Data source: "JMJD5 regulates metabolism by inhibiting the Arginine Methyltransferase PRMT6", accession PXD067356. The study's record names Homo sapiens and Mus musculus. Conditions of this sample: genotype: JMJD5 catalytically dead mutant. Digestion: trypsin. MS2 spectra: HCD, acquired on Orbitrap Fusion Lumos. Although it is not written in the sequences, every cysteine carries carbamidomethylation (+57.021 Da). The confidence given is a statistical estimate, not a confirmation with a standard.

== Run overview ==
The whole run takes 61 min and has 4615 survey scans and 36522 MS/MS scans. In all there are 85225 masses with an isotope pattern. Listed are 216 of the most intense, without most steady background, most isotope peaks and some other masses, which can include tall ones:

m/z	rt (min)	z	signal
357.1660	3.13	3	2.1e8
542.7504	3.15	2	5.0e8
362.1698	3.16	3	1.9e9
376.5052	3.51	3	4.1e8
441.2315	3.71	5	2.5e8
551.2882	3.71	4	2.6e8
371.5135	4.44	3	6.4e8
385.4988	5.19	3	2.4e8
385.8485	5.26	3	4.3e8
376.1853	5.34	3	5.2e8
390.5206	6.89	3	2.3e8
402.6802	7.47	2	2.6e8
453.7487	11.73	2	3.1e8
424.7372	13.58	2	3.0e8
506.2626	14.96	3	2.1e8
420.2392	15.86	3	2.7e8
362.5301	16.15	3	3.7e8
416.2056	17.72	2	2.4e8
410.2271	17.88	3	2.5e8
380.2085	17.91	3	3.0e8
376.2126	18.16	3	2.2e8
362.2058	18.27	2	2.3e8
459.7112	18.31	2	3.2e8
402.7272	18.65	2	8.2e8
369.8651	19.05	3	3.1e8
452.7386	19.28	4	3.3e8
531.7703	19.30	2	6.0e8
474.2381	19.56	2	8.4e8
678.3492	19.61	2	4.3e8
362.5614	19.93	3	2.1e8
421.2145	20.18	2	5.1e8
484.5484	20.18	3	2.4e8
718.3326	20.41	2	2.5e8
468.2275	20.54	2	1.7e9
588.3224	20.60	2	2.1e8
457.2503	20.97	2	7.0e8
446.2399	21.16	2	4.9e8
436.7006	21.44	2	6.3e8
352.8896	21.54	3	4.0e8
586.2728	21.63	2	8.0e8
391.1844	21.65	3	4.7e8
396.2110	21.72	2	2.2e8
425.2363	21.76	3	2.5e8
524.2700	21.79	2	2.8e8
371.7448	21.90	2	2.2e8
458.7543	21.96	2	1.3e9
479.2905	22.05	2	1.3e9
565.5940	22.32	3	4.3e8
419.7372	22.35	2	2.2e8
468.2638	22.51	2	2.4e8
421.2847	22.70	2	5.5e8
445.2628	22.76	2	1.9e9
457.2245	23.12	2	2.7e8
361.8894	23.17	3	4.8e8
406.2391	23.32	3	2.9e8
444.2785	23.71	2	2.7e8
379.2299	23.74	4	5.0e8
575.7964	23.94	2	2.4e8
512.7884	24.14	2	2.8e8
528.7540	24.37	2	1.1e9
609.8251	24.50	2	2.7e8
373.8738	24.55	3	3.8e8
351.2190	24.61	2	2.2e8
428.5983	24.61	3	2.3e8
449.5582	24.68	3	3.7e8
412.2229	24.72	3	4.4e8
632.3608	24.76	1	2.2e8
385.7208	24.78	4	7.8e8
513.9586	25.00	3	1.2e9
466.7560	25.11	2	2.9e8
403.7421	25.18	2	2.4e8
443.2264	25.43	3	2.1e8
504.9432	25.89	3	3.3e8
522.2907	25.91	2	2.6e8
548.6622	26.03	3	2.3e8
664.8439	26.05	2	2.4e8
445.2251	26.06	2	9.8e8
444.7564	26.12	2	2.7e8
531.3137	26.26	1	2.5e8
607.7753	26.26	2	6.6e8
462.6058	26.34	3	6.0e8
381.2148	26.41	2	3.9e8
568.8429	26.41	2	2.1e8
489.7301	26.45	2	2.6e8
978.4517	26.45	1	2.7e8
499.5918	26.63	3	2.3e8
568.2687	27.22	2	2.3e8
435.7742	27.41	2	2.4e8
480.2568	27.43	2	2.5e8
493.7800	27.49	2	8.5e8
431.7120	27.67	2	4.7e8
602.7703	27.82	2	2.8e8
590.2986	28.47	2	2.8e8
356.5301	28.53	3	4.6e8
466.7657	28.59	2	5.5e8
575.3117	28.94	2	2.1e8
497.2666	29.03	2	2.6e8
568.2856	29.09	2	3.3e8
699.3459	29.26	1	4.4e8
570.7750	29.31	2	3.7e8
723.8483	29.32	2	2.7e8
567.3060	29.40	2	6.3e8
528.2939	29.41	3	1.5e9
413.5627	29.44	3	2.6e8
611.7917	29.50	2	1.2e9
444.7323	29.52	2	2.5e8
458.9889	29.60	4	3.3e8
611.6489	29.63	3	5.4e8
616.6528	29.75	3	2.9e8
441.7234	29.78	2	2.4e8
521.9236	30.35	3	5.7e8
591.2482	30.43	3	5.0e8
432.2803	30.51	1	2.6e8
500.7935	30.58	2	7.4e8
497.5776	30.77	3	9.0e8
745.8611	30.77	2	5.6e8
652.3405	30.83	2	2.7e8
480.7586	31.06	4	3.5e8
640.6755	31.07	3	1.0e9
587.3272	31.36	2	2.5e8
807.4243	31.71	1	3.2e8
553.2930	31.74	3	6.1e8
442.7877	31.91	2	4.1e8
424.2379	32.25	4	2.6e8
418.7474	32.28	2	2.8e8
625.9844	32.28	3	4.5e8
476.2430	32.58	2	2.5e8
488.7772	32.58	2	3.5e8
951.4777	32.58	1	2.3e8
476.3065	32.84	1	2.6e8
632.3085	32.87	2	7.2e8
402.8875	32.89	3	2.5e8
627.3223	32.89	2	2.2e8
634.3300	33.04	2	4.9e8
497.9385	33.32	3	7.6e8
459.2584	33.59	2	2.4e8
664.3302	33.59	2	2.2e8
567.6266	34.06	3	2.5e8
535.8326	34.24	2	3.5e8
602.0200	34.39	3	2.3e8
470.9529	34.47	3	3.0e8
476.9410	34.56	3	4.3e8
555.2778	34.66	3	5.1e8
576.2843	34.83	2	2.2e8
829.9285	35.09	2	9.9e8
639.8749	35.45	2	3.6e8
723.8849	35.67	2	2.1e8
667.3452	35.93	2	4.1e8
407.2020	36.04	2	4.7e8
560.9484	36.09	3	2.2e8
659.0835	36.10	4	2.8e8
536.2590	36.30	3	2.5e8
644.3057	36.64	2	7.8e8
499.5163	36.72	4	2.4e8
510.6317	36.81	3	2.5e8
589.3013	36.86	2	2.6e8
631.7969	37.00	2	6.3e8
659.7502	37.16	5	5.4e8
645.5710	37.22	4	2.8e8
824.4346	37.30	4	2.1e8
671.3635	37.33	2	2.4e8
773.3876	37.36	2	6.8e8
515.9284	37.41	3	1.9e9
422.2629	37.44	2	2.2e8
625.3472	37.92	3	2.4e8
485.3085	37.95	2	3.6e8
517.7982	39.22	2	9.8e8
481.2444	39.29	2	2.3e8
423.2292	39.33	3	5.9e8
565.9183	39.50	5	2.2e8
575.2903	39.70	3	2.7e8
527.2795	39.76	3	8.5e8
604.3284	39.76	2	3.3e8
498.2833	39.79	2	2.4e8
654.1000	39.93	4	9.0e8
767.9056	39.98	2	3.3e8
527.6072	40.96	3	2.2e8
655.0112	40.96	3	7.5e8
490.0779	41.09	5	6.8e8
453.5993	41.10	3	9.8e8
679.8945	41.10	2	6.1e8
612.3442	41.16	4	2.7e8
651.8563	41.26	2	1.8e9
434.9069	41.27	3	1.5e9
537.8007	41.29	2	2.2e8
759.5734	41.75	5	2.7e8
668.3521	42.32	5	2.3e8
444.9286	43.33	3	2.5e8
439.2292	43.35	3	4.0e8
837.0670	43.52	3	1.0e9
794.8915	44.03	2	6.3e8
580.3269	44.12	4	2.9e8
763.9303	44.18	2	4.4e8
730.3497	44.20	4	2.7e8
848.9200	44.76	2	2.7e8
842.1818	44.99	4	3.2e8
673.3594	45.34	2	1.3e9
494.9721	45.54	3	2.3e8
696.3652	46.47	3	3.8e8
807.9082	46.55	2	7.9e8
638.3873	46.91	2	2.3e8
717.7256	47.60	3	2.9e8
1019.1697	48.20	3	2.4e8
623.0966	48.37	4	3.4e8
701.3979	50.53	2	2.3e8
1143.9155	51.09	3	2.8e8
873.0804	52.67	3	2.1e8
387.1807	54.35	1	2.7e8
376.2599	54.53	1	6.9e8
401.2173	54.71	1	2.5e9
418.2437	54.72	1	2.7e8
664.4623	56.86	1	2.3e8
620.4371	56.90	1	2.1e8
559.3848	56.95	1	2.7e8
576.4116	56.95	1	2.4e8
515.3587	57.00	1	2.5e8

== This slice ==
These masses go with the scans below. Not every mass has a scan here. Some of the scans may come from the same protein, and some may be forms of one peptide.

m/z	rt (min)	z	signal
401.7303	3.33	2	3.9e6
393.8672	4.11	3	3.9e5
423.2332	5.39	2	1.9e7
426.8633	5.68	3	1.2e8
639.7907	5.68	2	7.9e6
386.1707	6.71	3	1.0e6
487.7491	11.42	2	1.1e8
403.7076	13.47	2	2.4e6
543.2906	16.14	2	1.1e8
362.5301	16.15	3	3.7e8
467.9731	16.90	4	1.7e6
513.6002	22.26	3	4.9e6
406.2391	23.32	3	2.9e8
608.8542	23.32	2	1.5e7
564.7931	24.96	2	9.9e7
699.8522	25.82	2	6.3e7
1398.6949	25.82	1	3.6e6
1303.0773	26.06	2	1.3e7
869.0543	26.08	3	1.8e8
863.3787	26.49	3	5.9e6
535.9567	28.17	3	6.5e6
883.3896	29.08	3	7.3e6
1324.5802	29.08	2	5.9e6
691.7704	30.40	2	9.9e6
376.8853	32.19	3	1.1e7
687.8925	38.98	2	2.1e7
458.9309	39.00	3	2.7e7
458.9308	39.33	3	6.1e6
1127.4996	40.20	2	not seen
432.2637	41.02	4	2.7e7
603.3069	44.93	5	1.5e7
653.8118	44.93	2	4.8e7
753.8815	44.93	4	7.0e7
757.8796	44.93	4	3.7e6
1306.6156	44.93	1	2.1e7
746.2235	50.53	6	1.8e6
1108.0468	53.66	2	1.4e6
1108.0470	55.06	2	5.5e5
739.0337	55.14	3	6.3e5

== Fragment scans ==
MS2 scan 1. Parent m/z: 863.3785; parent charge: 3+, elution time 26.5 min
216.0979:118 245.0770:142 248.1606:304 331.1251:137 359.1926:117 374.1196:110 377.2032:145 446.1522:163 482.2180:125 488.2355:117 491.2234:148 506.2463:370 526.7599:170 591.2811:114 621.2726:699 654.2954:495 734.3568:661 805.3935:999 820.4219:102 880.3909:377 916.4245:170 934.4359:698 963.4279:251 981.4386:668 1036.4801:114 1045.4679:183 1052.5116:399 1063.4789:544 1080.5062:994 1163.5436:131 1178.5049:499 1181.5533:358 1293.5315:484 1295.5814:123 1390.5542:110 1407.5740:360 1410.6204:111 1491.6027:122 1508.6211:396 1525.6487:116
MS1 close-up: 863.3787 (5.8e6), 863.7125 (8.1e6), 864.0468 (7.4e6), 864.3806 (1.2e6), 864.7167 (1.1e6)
Interpretation: ASN[Ammonia-loss]GNARPETVTNDDEEALDEETK (long shot, 35%); or ASNGN[Ammonia-loss]ARPETVTNDDEEALDEETK (long shot, 35%)
The fragments leave the site open.
Marked peaks under the best match: 216.10 internal TN; 245.08 internal DE; 248.16 y2; 331.13 internal TND; 359.19 y3-H2O; 374.12 internal DEE; 377.20 y3; 446.15 internal TNDD; 482.22 b10-H2O^2+; 488.24 y4-H2O; 491.22 b10^2+; 506.25 y4; 591.28 b12^2+; 621.27 y5; 654.30 b7; 734.36 y6; 805.39 y7; 880.39 b9; 916.42 y8-H2O; 934.44 y8; 963.43 b10-H2O; 981.44 b10; 1045.47 y9-H2O; 1052.51 a11; 1063.48 y9; 1080.51 b11; 1163.54 b12-H2O; 1178.50 y10; 1181.55 b12; 1293.53 y11; 1390.55 y12-NH3; 1407.57 y12; 1410.62 b14; 1491.60 y13-NH3; 1508.62 y13; 1525.65 b15

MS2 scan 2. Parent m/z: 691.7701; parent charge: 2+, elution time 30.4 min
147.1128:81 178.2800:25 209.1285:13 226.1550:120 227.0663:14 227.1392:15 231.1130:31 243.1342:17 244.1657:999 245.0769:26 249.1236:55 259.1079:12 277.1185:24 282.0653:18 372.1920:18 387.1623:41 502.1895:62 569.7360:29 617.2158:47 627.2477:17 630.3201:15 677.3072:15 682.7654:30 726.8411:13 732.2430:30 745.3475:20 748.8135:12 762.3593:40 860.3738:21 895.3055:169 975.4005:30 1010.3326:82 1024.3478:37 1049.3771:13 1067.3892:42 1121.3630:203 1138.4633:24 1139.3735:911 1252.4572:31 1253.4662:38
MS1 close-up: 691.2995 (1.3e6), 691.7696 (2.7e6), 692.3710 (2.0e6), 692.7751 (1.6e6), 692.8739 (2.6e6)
Interpretation: EDYDDDRDDPK (near certain, 99%)
Marked peaks: 147.11 y1; 226.16 y2-H2O; 227.07 b2-H2O; 227.14 y2-NH3; 244.17 y2; 245.08 b2; 387.16 internal DDR; 502.19 internal DDDR; 569.74 y9^2+; 627.25 y10^2+; 630.32 y5; 682.77 prec-H2O^2+; 745.35 y6; 860.37 y7; 975.40 y8; 1024.35 b8; 1121.36 b9-H2O; 1138.46 y9; 1139.37 b9

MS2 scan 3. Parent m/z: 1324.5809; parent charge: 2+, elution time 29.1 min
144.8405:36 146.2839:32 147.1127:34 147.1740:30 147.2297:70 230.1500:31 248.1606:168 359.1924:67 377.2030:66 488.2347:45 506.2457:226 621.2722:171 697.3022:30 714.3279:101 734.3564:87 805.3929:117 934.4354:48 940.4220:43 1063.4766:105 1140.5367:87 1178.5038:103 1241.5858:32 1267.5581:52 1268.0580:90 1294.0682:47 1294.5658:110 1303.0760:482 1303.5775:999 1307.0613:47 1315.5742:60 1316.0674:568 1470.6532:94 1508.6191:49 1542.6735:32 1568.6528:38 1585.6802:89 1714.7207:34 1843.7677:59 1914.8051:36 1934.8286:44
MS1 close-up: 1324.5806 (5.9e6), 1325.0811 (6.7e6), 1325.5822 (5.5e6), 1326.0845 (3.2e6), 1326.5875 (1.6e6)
Interpretation: [Carbamyl]-ASNGNARPETVTNDDEEALDEETK (very likely, 85%)
Marked peaks: 147.11 y1; 230.15 y2-H2O; 248.16 y2; 359.19 y3-H2O; 377.20 y3; 488.23 y4-H2O; 506.25 y4; 621.27 y5; 697.30 b7-NH3; 714.33 b7; 734.36 y6; 805.39 y7; 934.44 y8; 940.42 b9; 1063.48 y9; 1140.54 b11; 1178.50 y10; 1241.59 b12; 1267.56 y23^2+; 1268.06 y23^2+ M+1; 1315.57 prec-H2O^2+; 1316.07 prec-NH3^2+; 1470.65 b14; 1508.62 y13; 1568.65 b15-NH3; 1585.68 b15; 1714.72 b16; 1843.77 b17; 1914.81 b18; 1934.83 y17

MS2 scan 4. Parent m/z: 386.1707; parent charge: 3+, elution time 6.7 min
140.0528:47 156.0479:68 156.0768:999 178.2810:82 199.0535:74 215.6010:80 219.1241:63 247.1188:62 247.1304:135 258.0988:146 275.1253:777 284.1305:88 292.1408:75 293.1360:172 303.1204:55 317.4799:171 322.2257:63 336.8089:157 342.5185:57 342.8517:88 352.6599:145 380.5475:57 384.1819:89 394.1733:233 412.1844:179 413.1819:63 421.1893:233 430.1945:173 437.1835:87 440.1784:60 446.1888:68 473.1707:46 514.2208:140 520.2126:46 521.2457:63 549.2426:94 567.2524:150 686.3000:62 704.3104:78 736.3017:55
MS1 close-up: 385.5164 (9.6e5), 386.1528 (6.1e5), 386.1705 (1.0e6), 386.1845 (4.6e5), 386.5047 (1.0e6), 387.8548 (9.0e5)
Interpretation: no confident match

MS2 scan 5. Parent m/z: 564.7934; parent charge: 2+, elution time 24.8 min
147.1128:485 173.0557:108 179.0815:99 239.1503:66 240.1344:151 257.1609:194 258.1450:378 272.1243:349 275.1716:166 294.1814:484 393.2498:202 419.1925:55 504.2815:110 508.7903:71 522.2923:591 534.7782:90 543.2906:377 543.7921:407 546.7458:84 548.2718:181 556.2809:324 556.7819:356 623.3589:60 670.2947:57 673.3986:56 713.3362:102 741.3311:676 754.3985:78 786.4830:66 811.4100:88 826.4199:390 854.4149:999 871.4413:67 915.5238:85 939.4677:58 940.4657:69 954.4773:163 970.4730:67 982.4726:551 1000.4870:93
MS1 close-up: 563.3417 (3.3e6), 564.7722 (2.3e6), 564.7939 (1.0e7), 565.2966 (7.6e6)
Interpretation: [Carbamyl]-YYRGSALQK (likely, 70%)
Marked peaks: 147.11 y1; 179.08 a1; 257.16 y2-H2O; 258.15 y2-NH3; 275.17 y2; 556.28 prec-NH3^2+; 556.78 prec-NH3^2+ M+1; 670.29 b5; 713.34 a6; 741.33 b6; 826.42 a7; 854.41 b7; 954.48 a8; 982.47 b8

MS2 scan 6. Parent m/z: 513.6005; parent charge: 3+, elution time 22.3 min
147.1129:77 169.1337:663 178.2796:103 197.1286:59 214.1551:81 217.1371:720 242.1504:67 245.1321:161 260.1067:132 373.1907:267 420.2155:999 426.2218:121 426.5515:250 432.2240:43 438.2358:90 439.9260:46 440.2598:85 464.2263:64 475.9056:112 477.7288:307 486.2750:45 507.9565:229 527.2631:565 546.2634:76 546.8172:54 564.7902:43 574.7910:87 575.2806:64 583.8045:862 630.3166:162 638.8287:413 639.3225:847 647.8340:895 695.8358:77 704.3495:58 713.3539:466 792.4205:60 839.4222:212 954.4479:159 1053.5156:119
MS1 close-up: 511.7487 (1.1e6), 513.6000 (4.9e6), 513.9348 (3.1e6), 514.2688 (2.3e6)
Interpretation: LMQLVDHRGGGGGGGK (near certain, 99%)
Marked peaks: 147.11 y1; 214.16 internal QL-CO; 217.14 a2; 242.15 internal QL; 245.13 b2; 260.11 internal MQ; 373.19 b3; 420.22 y10^2+; 432.22 y6; 475.91 y15^3+; 477.73 y11^2+; 486.28 b4; 527.26 y12^2+; 546.26 y8; 583.80 y13^2+; 638.83 y14-H2O^2+; 639.32 y14-NH3^2+; 647.83 y14^2+; 704.35 y15-H2O^2+; 713.35 y15^2+; 839.42 y10; 954.45 y11; 1053.52 y12

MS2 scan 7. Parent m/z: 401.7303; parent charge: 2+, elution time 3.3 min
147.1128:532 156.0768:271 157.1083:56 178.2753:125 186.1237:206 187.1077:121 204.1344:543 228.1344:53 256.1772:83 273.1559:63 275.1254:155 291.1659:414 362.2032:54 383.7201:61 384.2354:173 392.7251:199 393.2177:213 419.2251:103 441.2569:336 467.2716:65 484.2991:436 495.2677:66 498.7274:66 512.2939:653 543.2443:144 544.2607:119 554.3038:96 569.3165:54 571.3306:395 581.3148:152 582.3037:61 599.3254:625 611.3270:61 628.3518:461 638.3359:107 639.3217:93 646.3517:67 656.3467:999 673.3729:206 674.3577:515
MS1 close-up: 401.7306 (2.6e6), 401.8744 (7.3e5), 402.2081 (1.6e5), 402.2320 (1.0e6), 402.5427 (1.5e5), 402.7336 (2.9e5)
Interpretation: RVQGASGK (near certain, 99%)
Marked peaks: 147.11 y1; 186.12 y2-H2O; 187.11 y2-NH3; 204.13 y2; 228.13 internal VQ; 256.18 b2; 273.16 y3-H2O; 291.17 y3; 362.20 y4; 384.24 b3; 392.73 prec-H2O^2+; 393.22 prec-NH3^2+; 419.23 y5; 441.26 b4; 484.30 a5; 495.27 b5-NH3; 512.29 b5; 571.33 a6; 581.31 b6-H2O; 582.30 b6-NH3; 599.33 b6; 628.35 a7; 638.34 b7-H2O; 639.32 b7-NH3; 646.35 y7; 656.35 b7

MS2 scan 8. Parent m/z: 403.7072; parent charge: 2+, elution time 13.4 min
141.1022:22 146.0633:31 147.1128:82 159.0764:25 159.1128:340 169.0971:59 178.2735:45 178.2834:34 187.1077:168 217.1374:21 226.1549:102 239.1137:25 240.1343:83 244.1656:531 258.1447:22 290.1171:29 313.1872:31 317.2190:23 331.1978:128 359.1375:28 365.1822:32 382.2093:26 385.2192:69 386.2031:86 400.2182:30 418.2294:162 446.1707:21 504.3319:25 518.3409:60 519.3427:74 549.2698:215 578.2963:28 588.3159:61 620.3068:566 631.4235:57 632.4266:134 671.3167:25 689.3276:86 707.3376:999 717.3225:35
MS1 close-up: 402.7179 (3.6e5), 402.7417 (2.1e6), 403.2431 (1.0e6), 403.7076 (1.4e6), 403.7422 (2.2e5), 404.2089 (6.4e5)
Interpretation: VSAMSSPK (near certain, 99%)
Marked peaks: 147.11 y1; 159.08 internal SA; 159.11 a2; 169.10 b2-H2O; 187.11 b2; 226.15 y2-H2O; 240.13 b3-H2O; 244.17 y2; 258.14 b3; 290.12 internal SAM; 313.19 y3-H2O; 331.20 y3; 400.22 y4-H2O; 418.23 y4; 549.27 y5; 620.31 y6; 689.33 y7-H2O; 707.34 y7

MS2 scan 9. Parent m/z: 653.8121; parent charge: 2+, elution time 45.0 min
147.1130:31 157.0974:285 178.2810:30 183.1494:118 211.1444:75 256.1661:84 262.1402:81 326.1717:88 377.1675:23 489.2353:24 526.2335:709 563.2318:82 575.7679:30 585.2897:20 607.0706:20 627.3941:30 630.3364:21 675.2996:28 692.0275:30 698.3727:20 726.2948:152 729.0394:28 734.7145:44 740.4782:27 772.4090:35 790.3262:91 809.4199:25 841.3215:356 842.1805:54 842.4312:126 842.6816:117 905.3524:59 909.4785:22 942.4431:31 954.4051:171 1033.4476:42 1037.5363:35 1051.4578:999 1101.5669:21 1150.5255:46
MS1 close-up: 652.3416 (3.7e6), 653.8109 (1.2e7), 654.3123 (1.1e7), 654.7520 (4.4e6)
Interpretation: [Carbamyl]-LVPLDYGEDDK (very likely, 85%)
Marked peaks: 147.11 y1; 157.10 b1; 183.15 internal PL-CO; 211.14 internal PL; 256.17 b2; 262.14 y2; 326.17 internal PLD; 377.17 y3; 489.24 internal PLDY; 526.23 y9^2+; 563.23 y5; 575.77 y10^2+; 675.30 internal PLDYGE; 726.29 y6; 841.32 y7; 954.41 y8; 1033.45 y9-H2O; 1051.46 y9; 1150.53 y10

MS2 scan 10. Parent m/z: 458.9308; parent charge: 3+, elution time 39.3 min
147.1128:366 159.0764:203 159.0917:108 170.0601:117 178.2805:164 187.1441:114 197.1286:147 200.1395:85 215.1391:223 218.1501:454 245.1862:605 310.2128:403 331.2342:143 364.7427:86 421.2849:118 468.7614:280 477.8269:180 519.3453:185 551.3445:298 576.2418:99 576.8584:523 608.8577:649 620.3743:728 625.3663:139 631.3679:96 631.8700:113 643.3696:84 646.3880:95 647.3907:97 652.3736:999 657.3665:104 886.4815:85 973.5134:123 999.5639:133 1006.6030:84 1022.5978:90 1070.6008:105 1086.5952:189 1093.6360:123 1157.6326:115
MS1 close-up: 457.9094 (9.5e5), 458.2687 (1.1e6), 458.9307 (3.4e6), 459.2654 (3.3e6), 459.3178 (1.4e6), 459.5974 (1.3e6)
Interpretation: ASDM[Oxidation]LIRQLLAK (near certain, 99%)
Marked peaks: 147.11 y1; 159.08 b2; 200.14 y2-H2O; 218.15 y2; 331.23 y3; 364.74 y6^2+; 421.28 y7^2+; 477.83 y8^2+; 519.35 y9-CH4SO^2+; 551.34 y9^2+; 576.86 y10-CH4SO^2+; 608.86 y10^2+; 620.37 y11-CH4SO^2+; 643.37 y11-H2O^2+; 652.37 y11^2+; 1093.64 b10-CH4SO; 1157.63 b10

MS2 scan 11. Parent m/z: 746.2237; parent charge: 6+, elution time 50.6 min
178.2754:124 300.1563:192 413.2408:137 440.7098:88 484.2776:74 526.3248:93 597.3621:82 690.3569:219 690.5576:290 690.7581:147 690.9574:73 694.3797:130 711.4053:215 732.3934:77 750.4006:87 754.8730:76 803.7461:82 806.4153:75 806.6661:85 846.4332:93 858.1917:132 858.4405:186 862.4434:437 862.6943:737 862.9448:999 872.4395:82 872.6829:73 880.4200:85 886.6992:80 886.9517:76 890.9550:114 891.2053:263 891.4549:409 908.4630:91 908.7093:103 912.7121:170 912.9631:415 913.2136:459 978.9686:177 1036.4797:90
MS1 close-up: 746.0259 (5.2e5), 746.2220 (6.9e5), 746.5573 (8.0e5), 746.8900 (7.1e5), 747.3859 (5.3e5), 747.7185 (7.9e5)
Interpretation: LGEILANLSNPQLRSQAEQCGTLIRSIPTMLSVHAEQMHK at M+1 (very likely, 90%)
Marked peaks: 300.16 b3; 413.24 b4; 440.71 y7^2+; 526.32 b5; 597.36 b6; 694.38 b7-NH3; 711.41 b7; 750.40 y20^3+; 754.87 y13^2+; 803.75 y21^3+; 846.43 y22^3+; 880.42 y7

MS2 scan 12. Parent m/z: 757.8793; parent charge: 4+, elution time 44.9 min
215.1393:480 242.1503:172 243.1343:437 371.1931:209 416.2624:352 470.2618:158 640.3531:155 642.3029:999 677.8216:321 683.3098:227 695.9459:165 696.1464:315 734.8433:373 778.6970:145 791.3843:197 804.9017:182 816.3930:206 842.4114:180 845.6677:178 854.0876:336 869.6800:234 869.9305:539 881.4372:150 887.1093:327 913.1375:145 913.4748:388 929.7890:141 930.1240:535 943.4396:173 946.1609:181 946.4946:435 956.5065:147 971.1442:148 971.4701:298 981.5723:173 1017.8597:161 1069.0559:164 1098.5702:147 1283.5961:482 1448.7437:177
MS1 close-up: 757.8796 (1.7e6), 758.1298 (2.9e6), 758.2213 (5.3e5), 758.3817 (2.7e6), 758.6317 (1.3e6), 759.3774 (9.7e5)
Interpretation: GAIEVLIREYSSELNAPSQESDSHP[Oxidation]RK (long shot, 35%)
Marked peaks: 215.14 internal IE-CO; 242.15 b3; 243.13 internal IE; 371.19 b4; 416.26 y3; 470.26 b5; 640.35 y5; 642.30 y11^2+; 677.82 y12^2+; 683.31 y18^3+; 734.84 y13^2+; 791.38 y14^2+; 842.41 y7; 913.47 b17-NH3^2+; 929.79 y24^3+; 981.57 b9; 1283.60 y11

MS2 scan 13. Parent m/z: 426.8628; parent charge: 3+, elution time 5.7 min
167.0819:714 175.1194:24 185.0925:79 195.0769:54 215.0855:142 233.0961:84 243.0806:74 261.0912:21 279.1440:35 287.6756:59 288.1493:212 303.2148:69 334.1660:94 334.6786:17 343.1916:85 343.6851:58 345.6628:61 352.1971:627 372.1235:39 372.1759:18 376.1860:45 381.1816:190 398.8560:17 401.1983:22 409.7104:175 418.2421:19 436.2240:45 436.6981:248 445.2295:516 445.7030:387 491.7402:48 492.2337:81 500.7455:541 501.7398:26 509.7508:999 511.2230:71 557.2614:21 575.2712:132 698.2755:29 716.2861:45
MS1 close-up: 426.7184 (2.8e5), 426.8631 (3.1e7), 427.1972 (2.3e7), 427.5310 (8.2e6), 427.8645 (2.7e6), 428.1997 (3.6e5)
Interpretation: EMEADERDRK (near certain, 99%)
Marked peaks: 233.10 a2; 243.08 b2-H2O; 261.09 b2; 287.68 y4^2+; 303.21 y2; 343.19 y5-H2O^2+; 343.69 y5-NH3^2+; 352.20 y5^2+; 372.12 b3-H2O; 401.20 y6-NH3^2+; 409.71 y6^2+; 418.24 y3; 436.22 y7-H2O^2+; 445.23 y7^2+; 500.75 y8-H2O^2+; 509.75 y8^2+; 575.27 y9^2+

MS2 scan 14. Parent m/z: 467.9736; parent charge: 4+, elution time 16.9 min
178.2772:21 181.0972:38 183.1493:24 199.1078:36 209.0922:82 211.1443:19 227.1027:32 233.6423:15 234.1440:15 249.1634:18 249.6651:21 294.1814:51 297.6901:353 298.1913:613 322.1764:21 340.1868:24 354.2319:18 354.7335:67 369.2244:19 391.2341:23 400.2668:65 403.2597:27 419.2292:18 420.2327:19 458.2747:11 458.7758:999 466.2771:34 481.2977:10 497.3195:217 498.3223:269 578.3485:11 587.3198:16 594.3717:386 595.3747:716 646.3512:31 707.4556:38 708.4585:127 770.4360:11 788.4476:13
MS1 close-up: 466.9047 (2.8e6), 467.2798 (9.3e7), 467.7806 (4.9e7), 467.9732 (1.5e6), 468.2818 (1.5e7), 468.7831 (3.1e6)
Interpretation: no peptide assigned

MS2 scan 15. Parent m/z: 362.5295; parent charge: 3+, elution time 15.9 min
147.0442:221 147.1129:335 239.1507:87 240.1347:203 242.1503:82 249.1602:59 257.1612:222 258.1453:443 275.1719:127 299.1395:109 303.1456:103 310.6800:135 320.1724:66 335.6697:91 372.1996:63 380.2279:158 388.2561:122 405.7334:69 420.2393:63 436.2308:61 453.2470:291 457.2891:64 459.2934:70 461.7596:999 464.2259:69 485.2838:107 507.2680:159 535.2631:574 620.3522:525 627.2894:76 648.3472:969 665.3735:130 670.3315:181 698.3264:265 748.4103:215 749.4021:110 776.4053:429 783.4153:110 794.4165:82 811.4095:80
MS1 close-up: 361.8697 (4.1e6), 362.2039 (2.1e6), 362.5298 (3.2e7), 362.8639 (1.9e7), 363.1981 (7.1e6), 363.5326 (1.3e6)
Interpretation: YYRGSALQK (near certain, 99%)
Marked peaks: 147.11 y1; 257.16 y2-H2O; 258.15 y2-NH3; 275.17 y2; 299.14 a2; 372.20 internal RGSA; 380.23 y7^2+; 388.26 y3; 453.25 y8-NH3^2+; 459.29 y4; 461.76 y8^2+; 464.23 internal YRGS; 627.29 b5; 670.33 a6; 698.33 b6; 783.42 a7; 811.41 b7

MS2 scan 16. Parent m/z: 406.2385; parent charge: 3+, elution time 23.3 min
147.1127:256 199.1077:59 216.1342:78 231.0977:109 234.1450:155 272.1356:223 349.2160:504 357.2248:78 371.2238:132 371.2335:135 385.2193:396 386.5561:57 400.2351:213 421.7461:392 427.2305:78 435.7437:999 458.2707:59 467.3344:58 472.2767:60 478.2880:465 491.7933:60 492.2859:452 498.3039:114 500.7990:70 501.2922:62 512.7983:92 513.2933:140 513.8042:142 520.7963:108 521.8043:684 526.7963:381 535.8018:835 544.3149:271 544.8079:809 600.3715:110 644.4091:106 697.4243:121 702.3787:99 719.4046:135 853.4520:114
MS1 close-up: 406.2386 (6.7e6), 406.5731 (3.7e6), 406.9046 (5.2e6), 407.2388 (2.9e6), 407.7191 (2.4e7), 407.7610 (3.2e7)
Interpretation: RDLISREISK (near certain, 99%)
Marked peaks: 147.11 y1; 216.13 y2-H2O; 234.15 y2; 272.14 b2; 357.22 a3; 371.22 b6^2+; 385.22 b3; 400.24 prec-H2O^3+; 427.23 b7-NH3^2+; 435.74 b7^2+; 492.29 b8^2+; 498.30 b4; 521.80 y9-H2O^2+; 526.80 b9-H2O^2+; 535.80 b9^2+; 702.38 y6-NH3; 719.40 y6; 853.45 b7-NH3

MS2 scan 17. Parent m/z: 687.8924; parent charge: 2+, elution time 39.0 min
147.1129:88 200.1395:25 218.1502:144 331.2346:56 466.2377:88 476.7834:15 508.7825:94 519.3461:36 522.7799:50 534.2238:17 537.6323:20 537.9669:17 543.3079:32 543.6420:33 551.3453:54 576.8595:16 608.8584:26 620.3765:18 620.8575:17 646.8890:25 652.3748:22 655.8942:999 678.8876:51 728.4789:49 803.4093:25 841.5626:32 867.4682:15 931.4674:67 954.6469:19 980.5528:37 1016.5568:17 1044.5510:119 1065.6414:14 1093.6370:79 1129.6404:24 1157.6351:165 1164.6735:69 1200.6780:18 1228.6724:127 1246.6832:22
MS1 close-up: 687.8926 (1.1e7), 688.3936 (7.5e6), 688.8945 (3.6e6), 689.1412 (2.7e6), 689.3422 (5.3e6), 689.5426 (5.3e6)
The same neutral mass as scan 10, at another charge and at about the same time. The peaks in common include that scan's b10, y1, y2, y3, y9^2+, y10^2+ and y11^2+.
Interpretation: ASDM[Oxidation]LIRQLLAK (near certain, 99%)
Marked peaks: 147.11 y1; 200.14 y2-H2O; 218.15 y2; 331.23 y3; 466.24 b8^2+; 519.35 y9-CH4SO^2+; 522.78 b9^2+; 534.22 b5; 551.35 y9^2+; 576.86 y10-CH4SO^2+; 608.86 y10^2+; 620.38 y11-CH4SO^2+; 652.37 y11^2+; 655.89 prec-CH4SO^2+; 678.89 prec-H2O^2+; 728.48 y6; 803.41 b7; 841.56 y7; 867.47 b8-CH4SO; 931.47 b8; 954.65 y8; 980.55 b9-CH4SO; 1016.56 a9; 1044.55 b9; 1093.64 b10-CH4SO; 1129.64 a10; 1157.64 b10; 1164.67 b11-CH4SO; 1200.68 a11; 1228.67 b11

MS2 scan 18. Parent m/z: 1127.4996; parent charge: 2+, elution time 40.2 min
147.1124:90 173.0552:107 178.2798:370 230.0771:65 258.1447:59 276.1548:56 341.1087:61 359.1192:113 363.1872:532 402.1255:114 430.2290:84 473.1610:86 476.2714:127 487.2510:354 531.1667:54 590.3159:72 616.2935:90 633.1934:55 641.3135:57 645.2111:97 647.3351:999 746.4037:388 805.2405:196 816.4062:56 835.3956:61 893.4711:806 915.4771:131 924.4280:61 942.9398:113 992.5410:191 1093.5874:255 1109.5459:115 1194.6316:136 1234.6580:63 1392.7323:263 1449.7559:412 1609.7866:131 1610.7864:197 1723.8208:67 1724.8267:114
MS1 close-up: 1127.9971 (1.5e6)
Interpretation: [Carbamyl]-ENDENCGPTTTVFVGNISEK (likely, 75%)
Marked peaks: 147.11 y1; 173.06 b1; 230.08 internal ND; 258.14 y2-H2O; 276.15 y2; 341.11 internal NDE-H2O; 359.12 internal NDE; 363.19 y3; 402.13 b3; 473.16 internal NDEN; 476.27 y4; 531.17 b4; 590.32 y5; 645.21 b5; 647.34 y6; 746.40 y7; 805.24 b6; 893.47 y8; 992.54 y9; 1093.59 y10; 1194.63 y11; 1392.73 y13; 1449.76 y14; 1609.79 y15; 1610.79 y15 M+1; 1723.82 y16; 1724.83 y16 M+1

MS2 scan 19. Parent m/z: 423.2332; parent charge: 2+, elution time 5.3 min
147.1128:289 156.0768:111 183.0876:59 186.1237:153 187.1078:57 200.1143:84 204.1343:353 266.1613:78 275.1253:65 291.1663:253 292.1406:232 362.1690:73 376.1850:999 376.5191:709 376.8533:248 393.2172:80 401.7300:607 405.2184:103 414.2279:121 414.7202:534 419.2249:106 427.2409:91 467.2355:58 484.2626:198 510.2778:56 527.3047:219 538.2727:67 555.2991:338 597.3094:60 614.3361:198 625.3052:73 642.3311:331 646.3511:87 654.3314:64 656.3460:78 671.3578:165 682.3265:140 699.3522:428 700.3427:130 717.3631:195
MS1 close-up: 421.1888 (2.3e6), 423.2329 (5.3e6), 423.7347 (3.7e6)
Relative to scan 7, this peptide measures about 43.01 Da heavier. Recurring here: that scan's y1, y2, y3, y5 and y7. Moved by the same mass: that scan's b3 to 427.24, b4 to 484.26, b5 to 555.30, b6 to 642.33, b7 to 699.35.
Interpretation: [Carbamyl]-RVQGASGK (very likely, 90%)
Marked peaks: 147.11 y1; 186.12 y2-H2O; 187.11 y2-NH3; 200.11 b1; 204.13 y2; 291.17 y3; 414.23 prec-H2O^2+; 414.72 prec-NH3^2+; 419.22 y5; 427.24 b3; 467.24 b4-NH3; 484.26 b4; 527.30 a5; 538.27 b5-NH3; 555.30 b5; 614.34 a6; 625.31 b6-NH3; 642.33 b6; 646.35 y7; 671.36 a7; 682.33 b7-NH3; 699.35 b7

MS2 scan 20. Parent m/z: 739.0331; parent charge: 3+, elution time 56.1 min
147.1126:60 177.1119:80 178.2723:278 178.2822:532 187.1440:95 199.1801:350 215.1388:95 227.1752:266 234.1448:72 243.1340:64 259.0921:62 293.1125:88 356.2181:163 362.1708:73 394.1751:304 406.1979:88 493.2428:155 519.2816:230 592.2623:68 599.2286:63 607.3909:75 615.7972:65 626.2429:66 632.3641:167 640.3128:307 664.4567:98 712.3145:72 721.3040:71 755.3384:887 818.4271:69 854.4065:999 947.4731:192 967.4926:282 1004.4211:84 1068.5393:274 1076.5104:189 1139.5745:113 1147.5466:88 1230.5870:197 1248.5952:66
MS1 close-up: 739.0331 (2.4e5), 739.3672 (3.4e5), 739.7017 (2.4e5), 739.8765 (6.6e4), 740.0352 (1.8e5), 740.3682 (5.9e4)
Interpretation: IIEYIGEEEATLVDFVCSK (near certain, 99%)
Marked peaks: 147.11 y1; 187.14 internal TL-CO; 199.18 a2; 215.14 internal TL; 227.18 b2; 234.14 y2; 243.13 internal IE; 259.09 internal EE; 293.11 internal EY; 356.22 b3; 362.17 internal VDF; 394.18 y3; 406.20 internal IEY; 493.24 y4; 519.28 b4; 632.36 b5; 640.31 y5; 755.34 y6; 818.43 b7; 854.41 y7; 947.47 b8; 967.49 y8; 1068.54 y9; 1076.51 b9; 1139.57 y10; 1147.55 b10; 1230.59 b11-H2O; 1248.60 b11

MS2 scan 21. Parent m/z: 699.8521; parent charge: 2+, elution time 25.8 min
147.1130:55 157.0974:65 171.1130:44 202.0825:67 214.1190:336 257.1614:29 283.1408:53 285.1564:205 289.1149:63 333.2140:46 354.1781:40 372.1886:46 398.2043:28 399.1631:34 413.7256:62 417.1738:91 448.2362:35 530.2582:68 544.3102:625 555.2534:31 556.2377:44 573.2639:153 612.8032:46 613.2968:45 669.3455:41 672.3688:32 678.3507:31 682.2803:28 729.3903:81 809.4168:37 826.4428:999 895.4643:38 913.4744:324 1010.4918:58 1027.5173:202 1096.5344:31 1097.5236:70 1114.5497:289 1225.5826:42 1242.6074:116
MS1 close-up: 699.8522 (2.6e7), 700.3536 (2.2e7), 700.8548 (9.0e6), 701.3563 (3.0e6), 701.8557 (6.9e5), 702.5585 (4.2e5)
Interpretation: [Carbamyl]-LGASNSPGQPNSVK (very likely, 85%)
Marked peaks: 147.11 y1; 157.10 b1; 202.08 internal SN; 214.12 b2; 257.16 a3; 283.14 internal PGQ; 285.16 b3; 289.11 internal SNS; 333.21 y3; 354.18 b4-H2O; 372.19 b4; 398.20 internal PNSV; 413.73 y8^2+; 448.24 y9-H2O^2+; 544.31 y5; 555.25 b6-H2O; 556.24 b6-NH3; 573.26 b6; 612.80 y13-H2O^2+; 613.30 y13-NH3^2+; 672.37 y6; 729.39 y7; 809.42 y8-NH3; 826.44 y8; 895.46 y9-H2O; 913.47 y9; 1010.49 y10-NH3; 1027.52 y10; 1096.53 y11-H2O; 1097.52 y11-NH3; 1114.55 y11; 1225.58 y13-NH3; 1242.61 y13

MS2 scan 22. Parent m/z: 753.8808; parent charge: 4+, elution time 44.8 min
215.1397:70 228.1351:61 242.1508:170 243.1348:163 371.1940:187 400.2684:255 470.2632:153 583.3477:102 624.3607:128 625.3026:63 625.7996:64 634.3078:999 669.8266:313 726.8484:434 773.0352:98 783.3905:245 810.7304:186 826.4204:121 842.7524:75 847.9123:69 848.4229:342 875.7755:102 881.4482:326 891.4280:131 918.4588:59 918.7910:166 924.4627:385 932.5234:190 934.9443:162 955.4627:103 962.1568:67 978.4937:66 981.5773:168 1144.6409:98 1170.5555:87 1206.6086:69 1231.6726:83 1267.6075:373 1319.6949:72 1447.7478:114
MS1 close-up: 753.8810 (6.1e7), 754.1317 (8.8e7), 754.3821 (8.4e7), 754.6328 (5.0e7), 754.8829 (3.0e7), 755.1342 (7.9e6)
Interpretation: GAIEVLIREYSSELNAPSQESDSHPRK (near certain, 99%)
Marked peaks: 215.14 internal IE-CO; 228.14 internal LN; 242.15 b3; 243.13 internal IE; 371.19 b4; 400.27 y3; 470.26 b5; 583.35 b6; 624.36 y5; 625.30 y11-H2O^2+; 625.80 y11-NH3^2+; 634.31 y11^2+; 669.83 y12^2+; 726.85 y13^2+; 773.04 y20^3+; 783.39 y14^2+; 810.73 y21^3+; 826.42 y7; 847.91 y15^2+; 848.42 y22^3+; 881.45 y23^3+; 891.43 y16^2+; 924.46 y24^3+; 934.94 y17^2+; 955.46 y8; 962.16 y25^3+; 981.58 b9; 1144.64 b10; 1170.56 y10; 1231.67 b11; 1267.61 y11; 1447.75 b13

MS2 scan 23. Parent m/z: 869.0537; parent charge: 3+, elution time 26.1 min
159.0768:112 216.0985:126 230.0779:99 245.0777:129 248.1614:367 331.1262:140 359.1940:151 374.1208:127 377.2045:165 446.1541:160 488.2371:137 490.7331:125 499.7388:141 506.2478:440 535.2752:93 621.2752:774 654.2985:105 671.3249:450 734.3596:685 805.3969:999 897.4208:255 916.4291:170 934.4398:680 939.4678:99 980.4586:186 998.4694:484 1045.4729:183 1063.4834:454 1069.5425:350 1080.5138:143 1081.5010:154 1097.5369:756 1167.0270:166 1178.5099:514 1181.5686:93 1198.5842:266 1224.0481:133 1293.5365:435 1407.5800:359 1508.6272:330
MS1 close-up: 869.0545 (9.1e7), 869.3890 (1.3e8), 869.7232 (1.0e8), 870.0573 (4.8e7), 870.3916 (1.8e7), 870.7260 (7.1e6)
Relative to scan 3, this peptide measures about 43.01 Da lighter. The peaks in common include that scan's y4, y5, y6, y7, y8, y9, y10 and y13. Shifted by that mass: that scan's b7 to 671.32, b9 to 897.42, b11 to 1097.54, b12 to 1198.58.
Interpretation: ASNGNARPETVTNDDEEALDEETK (near certain, 99%)
Marked peaks: 159.08 b2; 216.10 internal TN; 230.08 internal ND; 245.08 internal DE; 248.16 y2; 331.13 internal TND; 359.19 y3-H2O; 374.12 internal DEE; 377.20 y3; 446.15 internal TNDD; 488.24 y4-H2O; 490.73 b10-H2O^2+; 499.74 b10^2+; 506.25 y4; 621.28 y5; 654.30 b7-NH3; 671.32 b7; 734.36 y6; 805.40 y7; 897.42 b9; 916.43 y8-H2O; 934.44 y8; 980.46 b10-H2O; 998.47 b10; 1045.47 y9-H2O; 1063.48 y9; 1069.54 a11; 1080.51 b11-NH3; 1081.50 y19^2+; 1097.54 b11; 1167.03 y21^2+; 1178.51 y10; 1181.57 b12-NH3; 1198.58 b12; 1224.05 y22^2+; 1293.54 y11; 1407.58 y12; 1508.63 y13

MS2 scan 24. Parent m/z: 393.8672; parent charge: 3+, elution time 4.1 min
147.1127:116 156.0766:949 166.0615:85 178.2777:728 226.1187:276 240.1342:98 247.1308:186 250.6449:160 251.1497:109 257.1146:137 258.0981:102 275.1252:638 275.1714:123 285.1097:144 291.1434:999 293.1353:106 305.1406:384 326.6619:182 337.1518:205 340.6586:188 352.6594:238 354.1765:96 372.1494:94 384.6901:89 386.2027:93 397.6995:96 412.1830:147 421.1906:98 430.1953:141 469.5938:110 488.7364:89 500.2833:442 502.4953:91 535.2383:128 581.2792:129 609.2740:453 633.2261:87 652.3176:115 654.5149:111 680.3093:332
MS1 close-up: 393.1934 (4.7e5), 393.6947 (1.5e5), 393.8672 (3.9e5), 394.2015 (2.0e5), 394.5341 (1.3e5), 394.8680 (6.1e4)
Interpretation: ADREHAPQQK (very likely, 90%)
Marked peaks: 147.11 y1; 250.64 y4^2+; 275.17 y2; 305.14 b5^2+; 340.66 b6^2+; 354.18 internal PQQ; 386.20 y3-NH3; 500.28 y4; 581.28 a5; 609.27 b5; 652.32 a6; 680.31 b6

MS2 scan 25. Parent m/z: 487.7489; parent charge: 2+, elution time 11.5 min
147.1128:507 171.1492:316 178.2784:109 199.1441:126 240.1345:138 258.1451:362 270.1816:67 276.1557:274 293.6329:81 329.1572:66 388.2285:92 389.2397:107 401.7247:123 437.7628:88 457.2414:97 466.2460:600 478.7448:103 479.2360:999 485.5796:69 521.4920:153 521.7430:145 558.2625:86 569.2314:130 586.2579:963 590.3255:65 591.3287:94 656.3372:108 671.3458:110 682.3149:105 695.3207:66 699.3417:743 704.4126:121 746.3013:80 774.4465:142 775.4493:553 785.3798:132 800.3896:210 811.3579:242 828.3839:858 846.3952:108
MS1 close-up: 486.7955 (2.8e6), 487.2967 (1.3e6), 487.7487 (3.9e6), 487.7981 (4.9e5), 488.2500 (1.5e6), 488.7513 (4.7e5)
Interpretation: [Carbamyl]-ERQEIEK (toss-up, 60%)
Marked peaks: 147.11 y1; 258.15 y2-H2O; 276.16 y2; 293.63 b4^2+; 329.16 b2; 389.24 y3; 401.72 y6^2+; 478.74 prec-H2O^2+; 479.24 prec-NH3^2+; 558.26 a4; 569.23 b4-NH3; 586.26 b4; 671.35 a5; 682.31 b5-NH3; 699.34 b5; 800.39 a6; 811.36 b6-NH3; 828.38 b6

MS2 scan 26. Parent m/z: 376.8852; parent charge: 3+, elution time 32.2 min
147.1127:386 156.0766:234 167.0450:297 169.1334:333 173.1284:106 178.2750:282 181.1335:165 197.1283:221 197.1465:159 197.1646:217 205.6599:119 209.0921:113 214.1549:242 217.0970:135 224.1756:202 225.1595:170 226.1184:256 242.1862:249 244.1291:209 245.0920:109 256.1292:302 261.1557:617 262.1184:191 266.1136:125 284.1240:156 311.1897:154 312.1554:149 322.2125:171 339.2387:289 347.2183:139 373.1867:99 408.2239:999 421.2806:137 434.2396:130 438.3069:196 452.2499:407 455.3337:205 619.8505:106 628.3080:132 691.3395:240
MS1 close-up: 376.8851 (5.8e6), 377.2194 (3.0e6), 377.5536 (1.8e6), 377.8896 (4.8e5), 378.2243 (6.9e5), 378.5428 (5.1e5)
Interpretation: KLPVDS[Dehydrated]VFNK (toss-up, 55%); or KLPVD[Dehydrated]SVFNK (long shot, 30%)
The fragments leave the site open.
Marked peaks under the best match: 147.11 y1; 169.13 internal PV-CO; 197.13 internal PV; 224.18 b2-H2O; 225.16 b2-NH3; 242.19 b2; 244.13 y2-NH3; 261.16 y2; 262.12 internal FN; 266.11 internal VDS[Dehydrated]-H2O; 284.12 internal VDS[Dehydrated]; 312.16 internal PVD; 322.21 b3-NH3; 339.24 b3; 408.22 y3; 421.28 b4-NH3; 438.31 b4; 691.34 y6

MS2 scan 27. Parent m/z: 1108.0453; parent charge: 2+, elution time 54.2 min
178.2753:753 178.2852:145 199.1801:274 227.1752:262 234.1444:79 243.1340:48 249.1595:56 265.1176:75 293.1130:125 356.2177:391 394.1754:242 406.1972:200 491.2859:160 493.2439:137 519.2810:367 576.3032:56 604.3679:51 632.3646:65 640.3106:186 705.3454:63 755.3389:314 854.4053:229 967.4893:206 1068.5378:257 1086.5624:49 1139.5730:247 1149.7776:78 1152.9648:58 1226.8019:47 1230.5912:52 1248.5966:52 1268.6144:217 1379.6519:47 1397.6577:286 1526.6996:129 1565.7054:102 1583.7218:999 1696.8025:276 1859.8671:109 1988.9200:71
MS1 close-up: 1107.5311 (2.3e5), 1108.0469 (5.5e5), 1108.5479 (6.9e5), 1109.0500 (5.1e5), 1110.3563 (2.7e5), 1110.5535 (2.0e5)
Same neutral mass as scan 20, at another charge, but 2 min earlier. The peaks in common include that scan's y3, y4, y5, y6, y7, y8, y9 and y10.
Interpretation: IIEYIGEEEATLVDFVCSK (near certain, 99%)
Marked peaks: 199.18 a2; 227.18 b2; 234.14 y2; 243.13 internal IE; 265.12 internal EY-CO; 293.11 internal EY; 356.22 b3; 394.18 y3; 406.20 internal IEY; 491.29 a4; 493.24 y4; 519.28 b4; 604.37 a5; 632.36 b5; 640.31 y5; 755.34 y6; 854.41 y7; 967.49 y8; 1068.54 y9; 1139.57 y10; 1230.59 b11-H2O; 1248.60 b11; 1268.61 y11; 1379.65 y12-H2O; 1397.66 y12; 1526.70 y13; 1565.71 y14-H2O; 1583.72 y14; 1696.80 y15; 1859.87 y16; 1988.92 y17

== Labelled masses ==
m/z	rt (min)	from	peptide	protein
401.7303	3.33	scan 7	RVQGASGK	RBM25
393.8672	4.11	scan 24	ADREHAPQQK	MED24
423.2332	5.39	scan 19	[Carbamyl]-RVQGASGK	RBM25
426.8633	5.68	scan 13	EMEADERDRK	RBM25
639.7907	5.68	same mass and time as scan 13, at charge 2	EMEADERDRK	RBM25
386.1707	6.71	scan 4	unknown	-
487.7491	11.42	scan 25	[Carbamyl]-ERQEIEK (uncertain)	RBM25 (or a close relative), if the peptide is right
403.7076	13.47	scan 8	VSAMSSPK	MED24
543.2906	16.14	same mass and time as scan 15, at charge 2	YYRGSALQK	RBM25
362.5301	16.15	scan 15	YYRGSALQK	RBM25
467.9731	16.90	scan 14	unknown	-
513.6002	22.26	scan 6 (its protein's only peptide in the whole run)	LMQLVDHRGGGGGGGK	Ddx17 (rests on one peptide)
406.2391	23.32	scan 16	RDLISREISK	RBM25
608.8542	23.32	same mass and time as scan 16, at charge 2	RDLISREISK	RBM25
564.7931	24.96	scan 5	[Carbamyl]-YYRGSALQK (uncertain)	RBM25, if the peptide is right
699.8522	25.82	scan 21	[Carbamyl]-LGASNSPGQPNSVK	RBM25
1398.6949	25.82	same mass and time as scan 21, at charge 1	[Carbamyl]-LGASNSPGQPNSVK	RBM25
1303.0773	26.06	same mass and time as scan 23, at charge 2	ASNGNARPETVTNDDEEALDEETK	RBM25
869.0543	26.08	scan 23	ASNGNARPETVTNDDEEALDEETK	RBM25
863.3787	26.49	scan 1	ASN[Ammonia-loss]GNARPETVTNDDEEALDEETK (only a guess)	RBM25, if the peptide is right
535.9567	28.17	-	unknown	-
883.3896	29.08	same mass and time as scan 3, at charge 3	[Carbamyl]-ASNGNARPETVTNDDEEALDEETK	RBM25
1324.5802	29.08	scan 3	[Carbamyl]-ASNGNARPETVTNDDEEALDEETK	RBM25
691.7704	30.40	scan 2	EDYDDDRDDPK	RBM25
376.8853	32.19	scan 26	KLPVDS[Dehydrated]VFNK (site uncertain)	RBM25
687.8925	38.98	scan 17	ASDM[Oxidation]LIRQLLAK	RBM25
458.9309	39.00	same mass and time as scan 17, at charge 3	ASDM[Oxidation]LIRQLLAK	RBM25
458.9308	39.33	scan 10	ASDM[Oxidation]LIRQLLAK	RBM25
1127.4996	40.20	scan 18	[Carbamyl]-ENDENCGPTTTVFVGNISEK (uncertain)	RBM25, if the peptide is right
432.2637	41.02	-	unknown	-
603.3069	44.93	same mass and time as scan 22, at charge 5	GAIEVLIREYSSELNAPSQESDSHPRK	RBM25
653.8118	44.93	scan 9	[Carbamyl]-LVPLDYGEDDK	RBM25
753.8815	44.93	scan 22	GAIEVLIREYSSELNAPSQESDSHPRK	RBM25
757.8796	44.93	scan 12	GAIEVLIREYSSELNAPSQESDSHP[Oxidation]RK (only a guess)	RBM25, if the peptide is right
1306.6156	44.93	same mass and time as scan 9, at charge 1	[Carbamyl]-LVPLDYGEDDK	RBM25
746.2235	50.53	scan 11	LGEILANLSNPQLRSQAEQCGTLIRSIPTMLSVHAEQMHK at M+1	MED24
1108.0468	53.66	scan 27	IIEYIGEEEATLVDFVCSK	RBM25
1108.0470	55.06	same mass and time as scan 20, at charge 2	IIEYIGEEEATLVDFVCSK	RBM25
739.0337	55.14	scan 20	IIEYIGEEEATLVDFVCSK	RBM25

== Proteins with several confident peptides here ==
- Scans 2, 3, 7, 9, 10, 13, 15, 16, 17, 19, 20, 21, 22, 23, 26 and 27: 12 peptides of RNA-binding protein 25 (RBM25, P49756). These scans cover residues 98-109, 118-125, 178-201, 209-235, 274-283, 501-520, 528-537, 672-685, 688-697, 712-722 and 779-797 of its 843 residues. Scans 1, 5, 12, 18 and 25 may belong here too.
- Scans 8, 11 and 24: 3 peptides of Mediator of RNA polymerase II transcription subunit 24 (MED24, O75448). These scans cover residues 199-238, 387-396 and 958-965 of its 989 residues.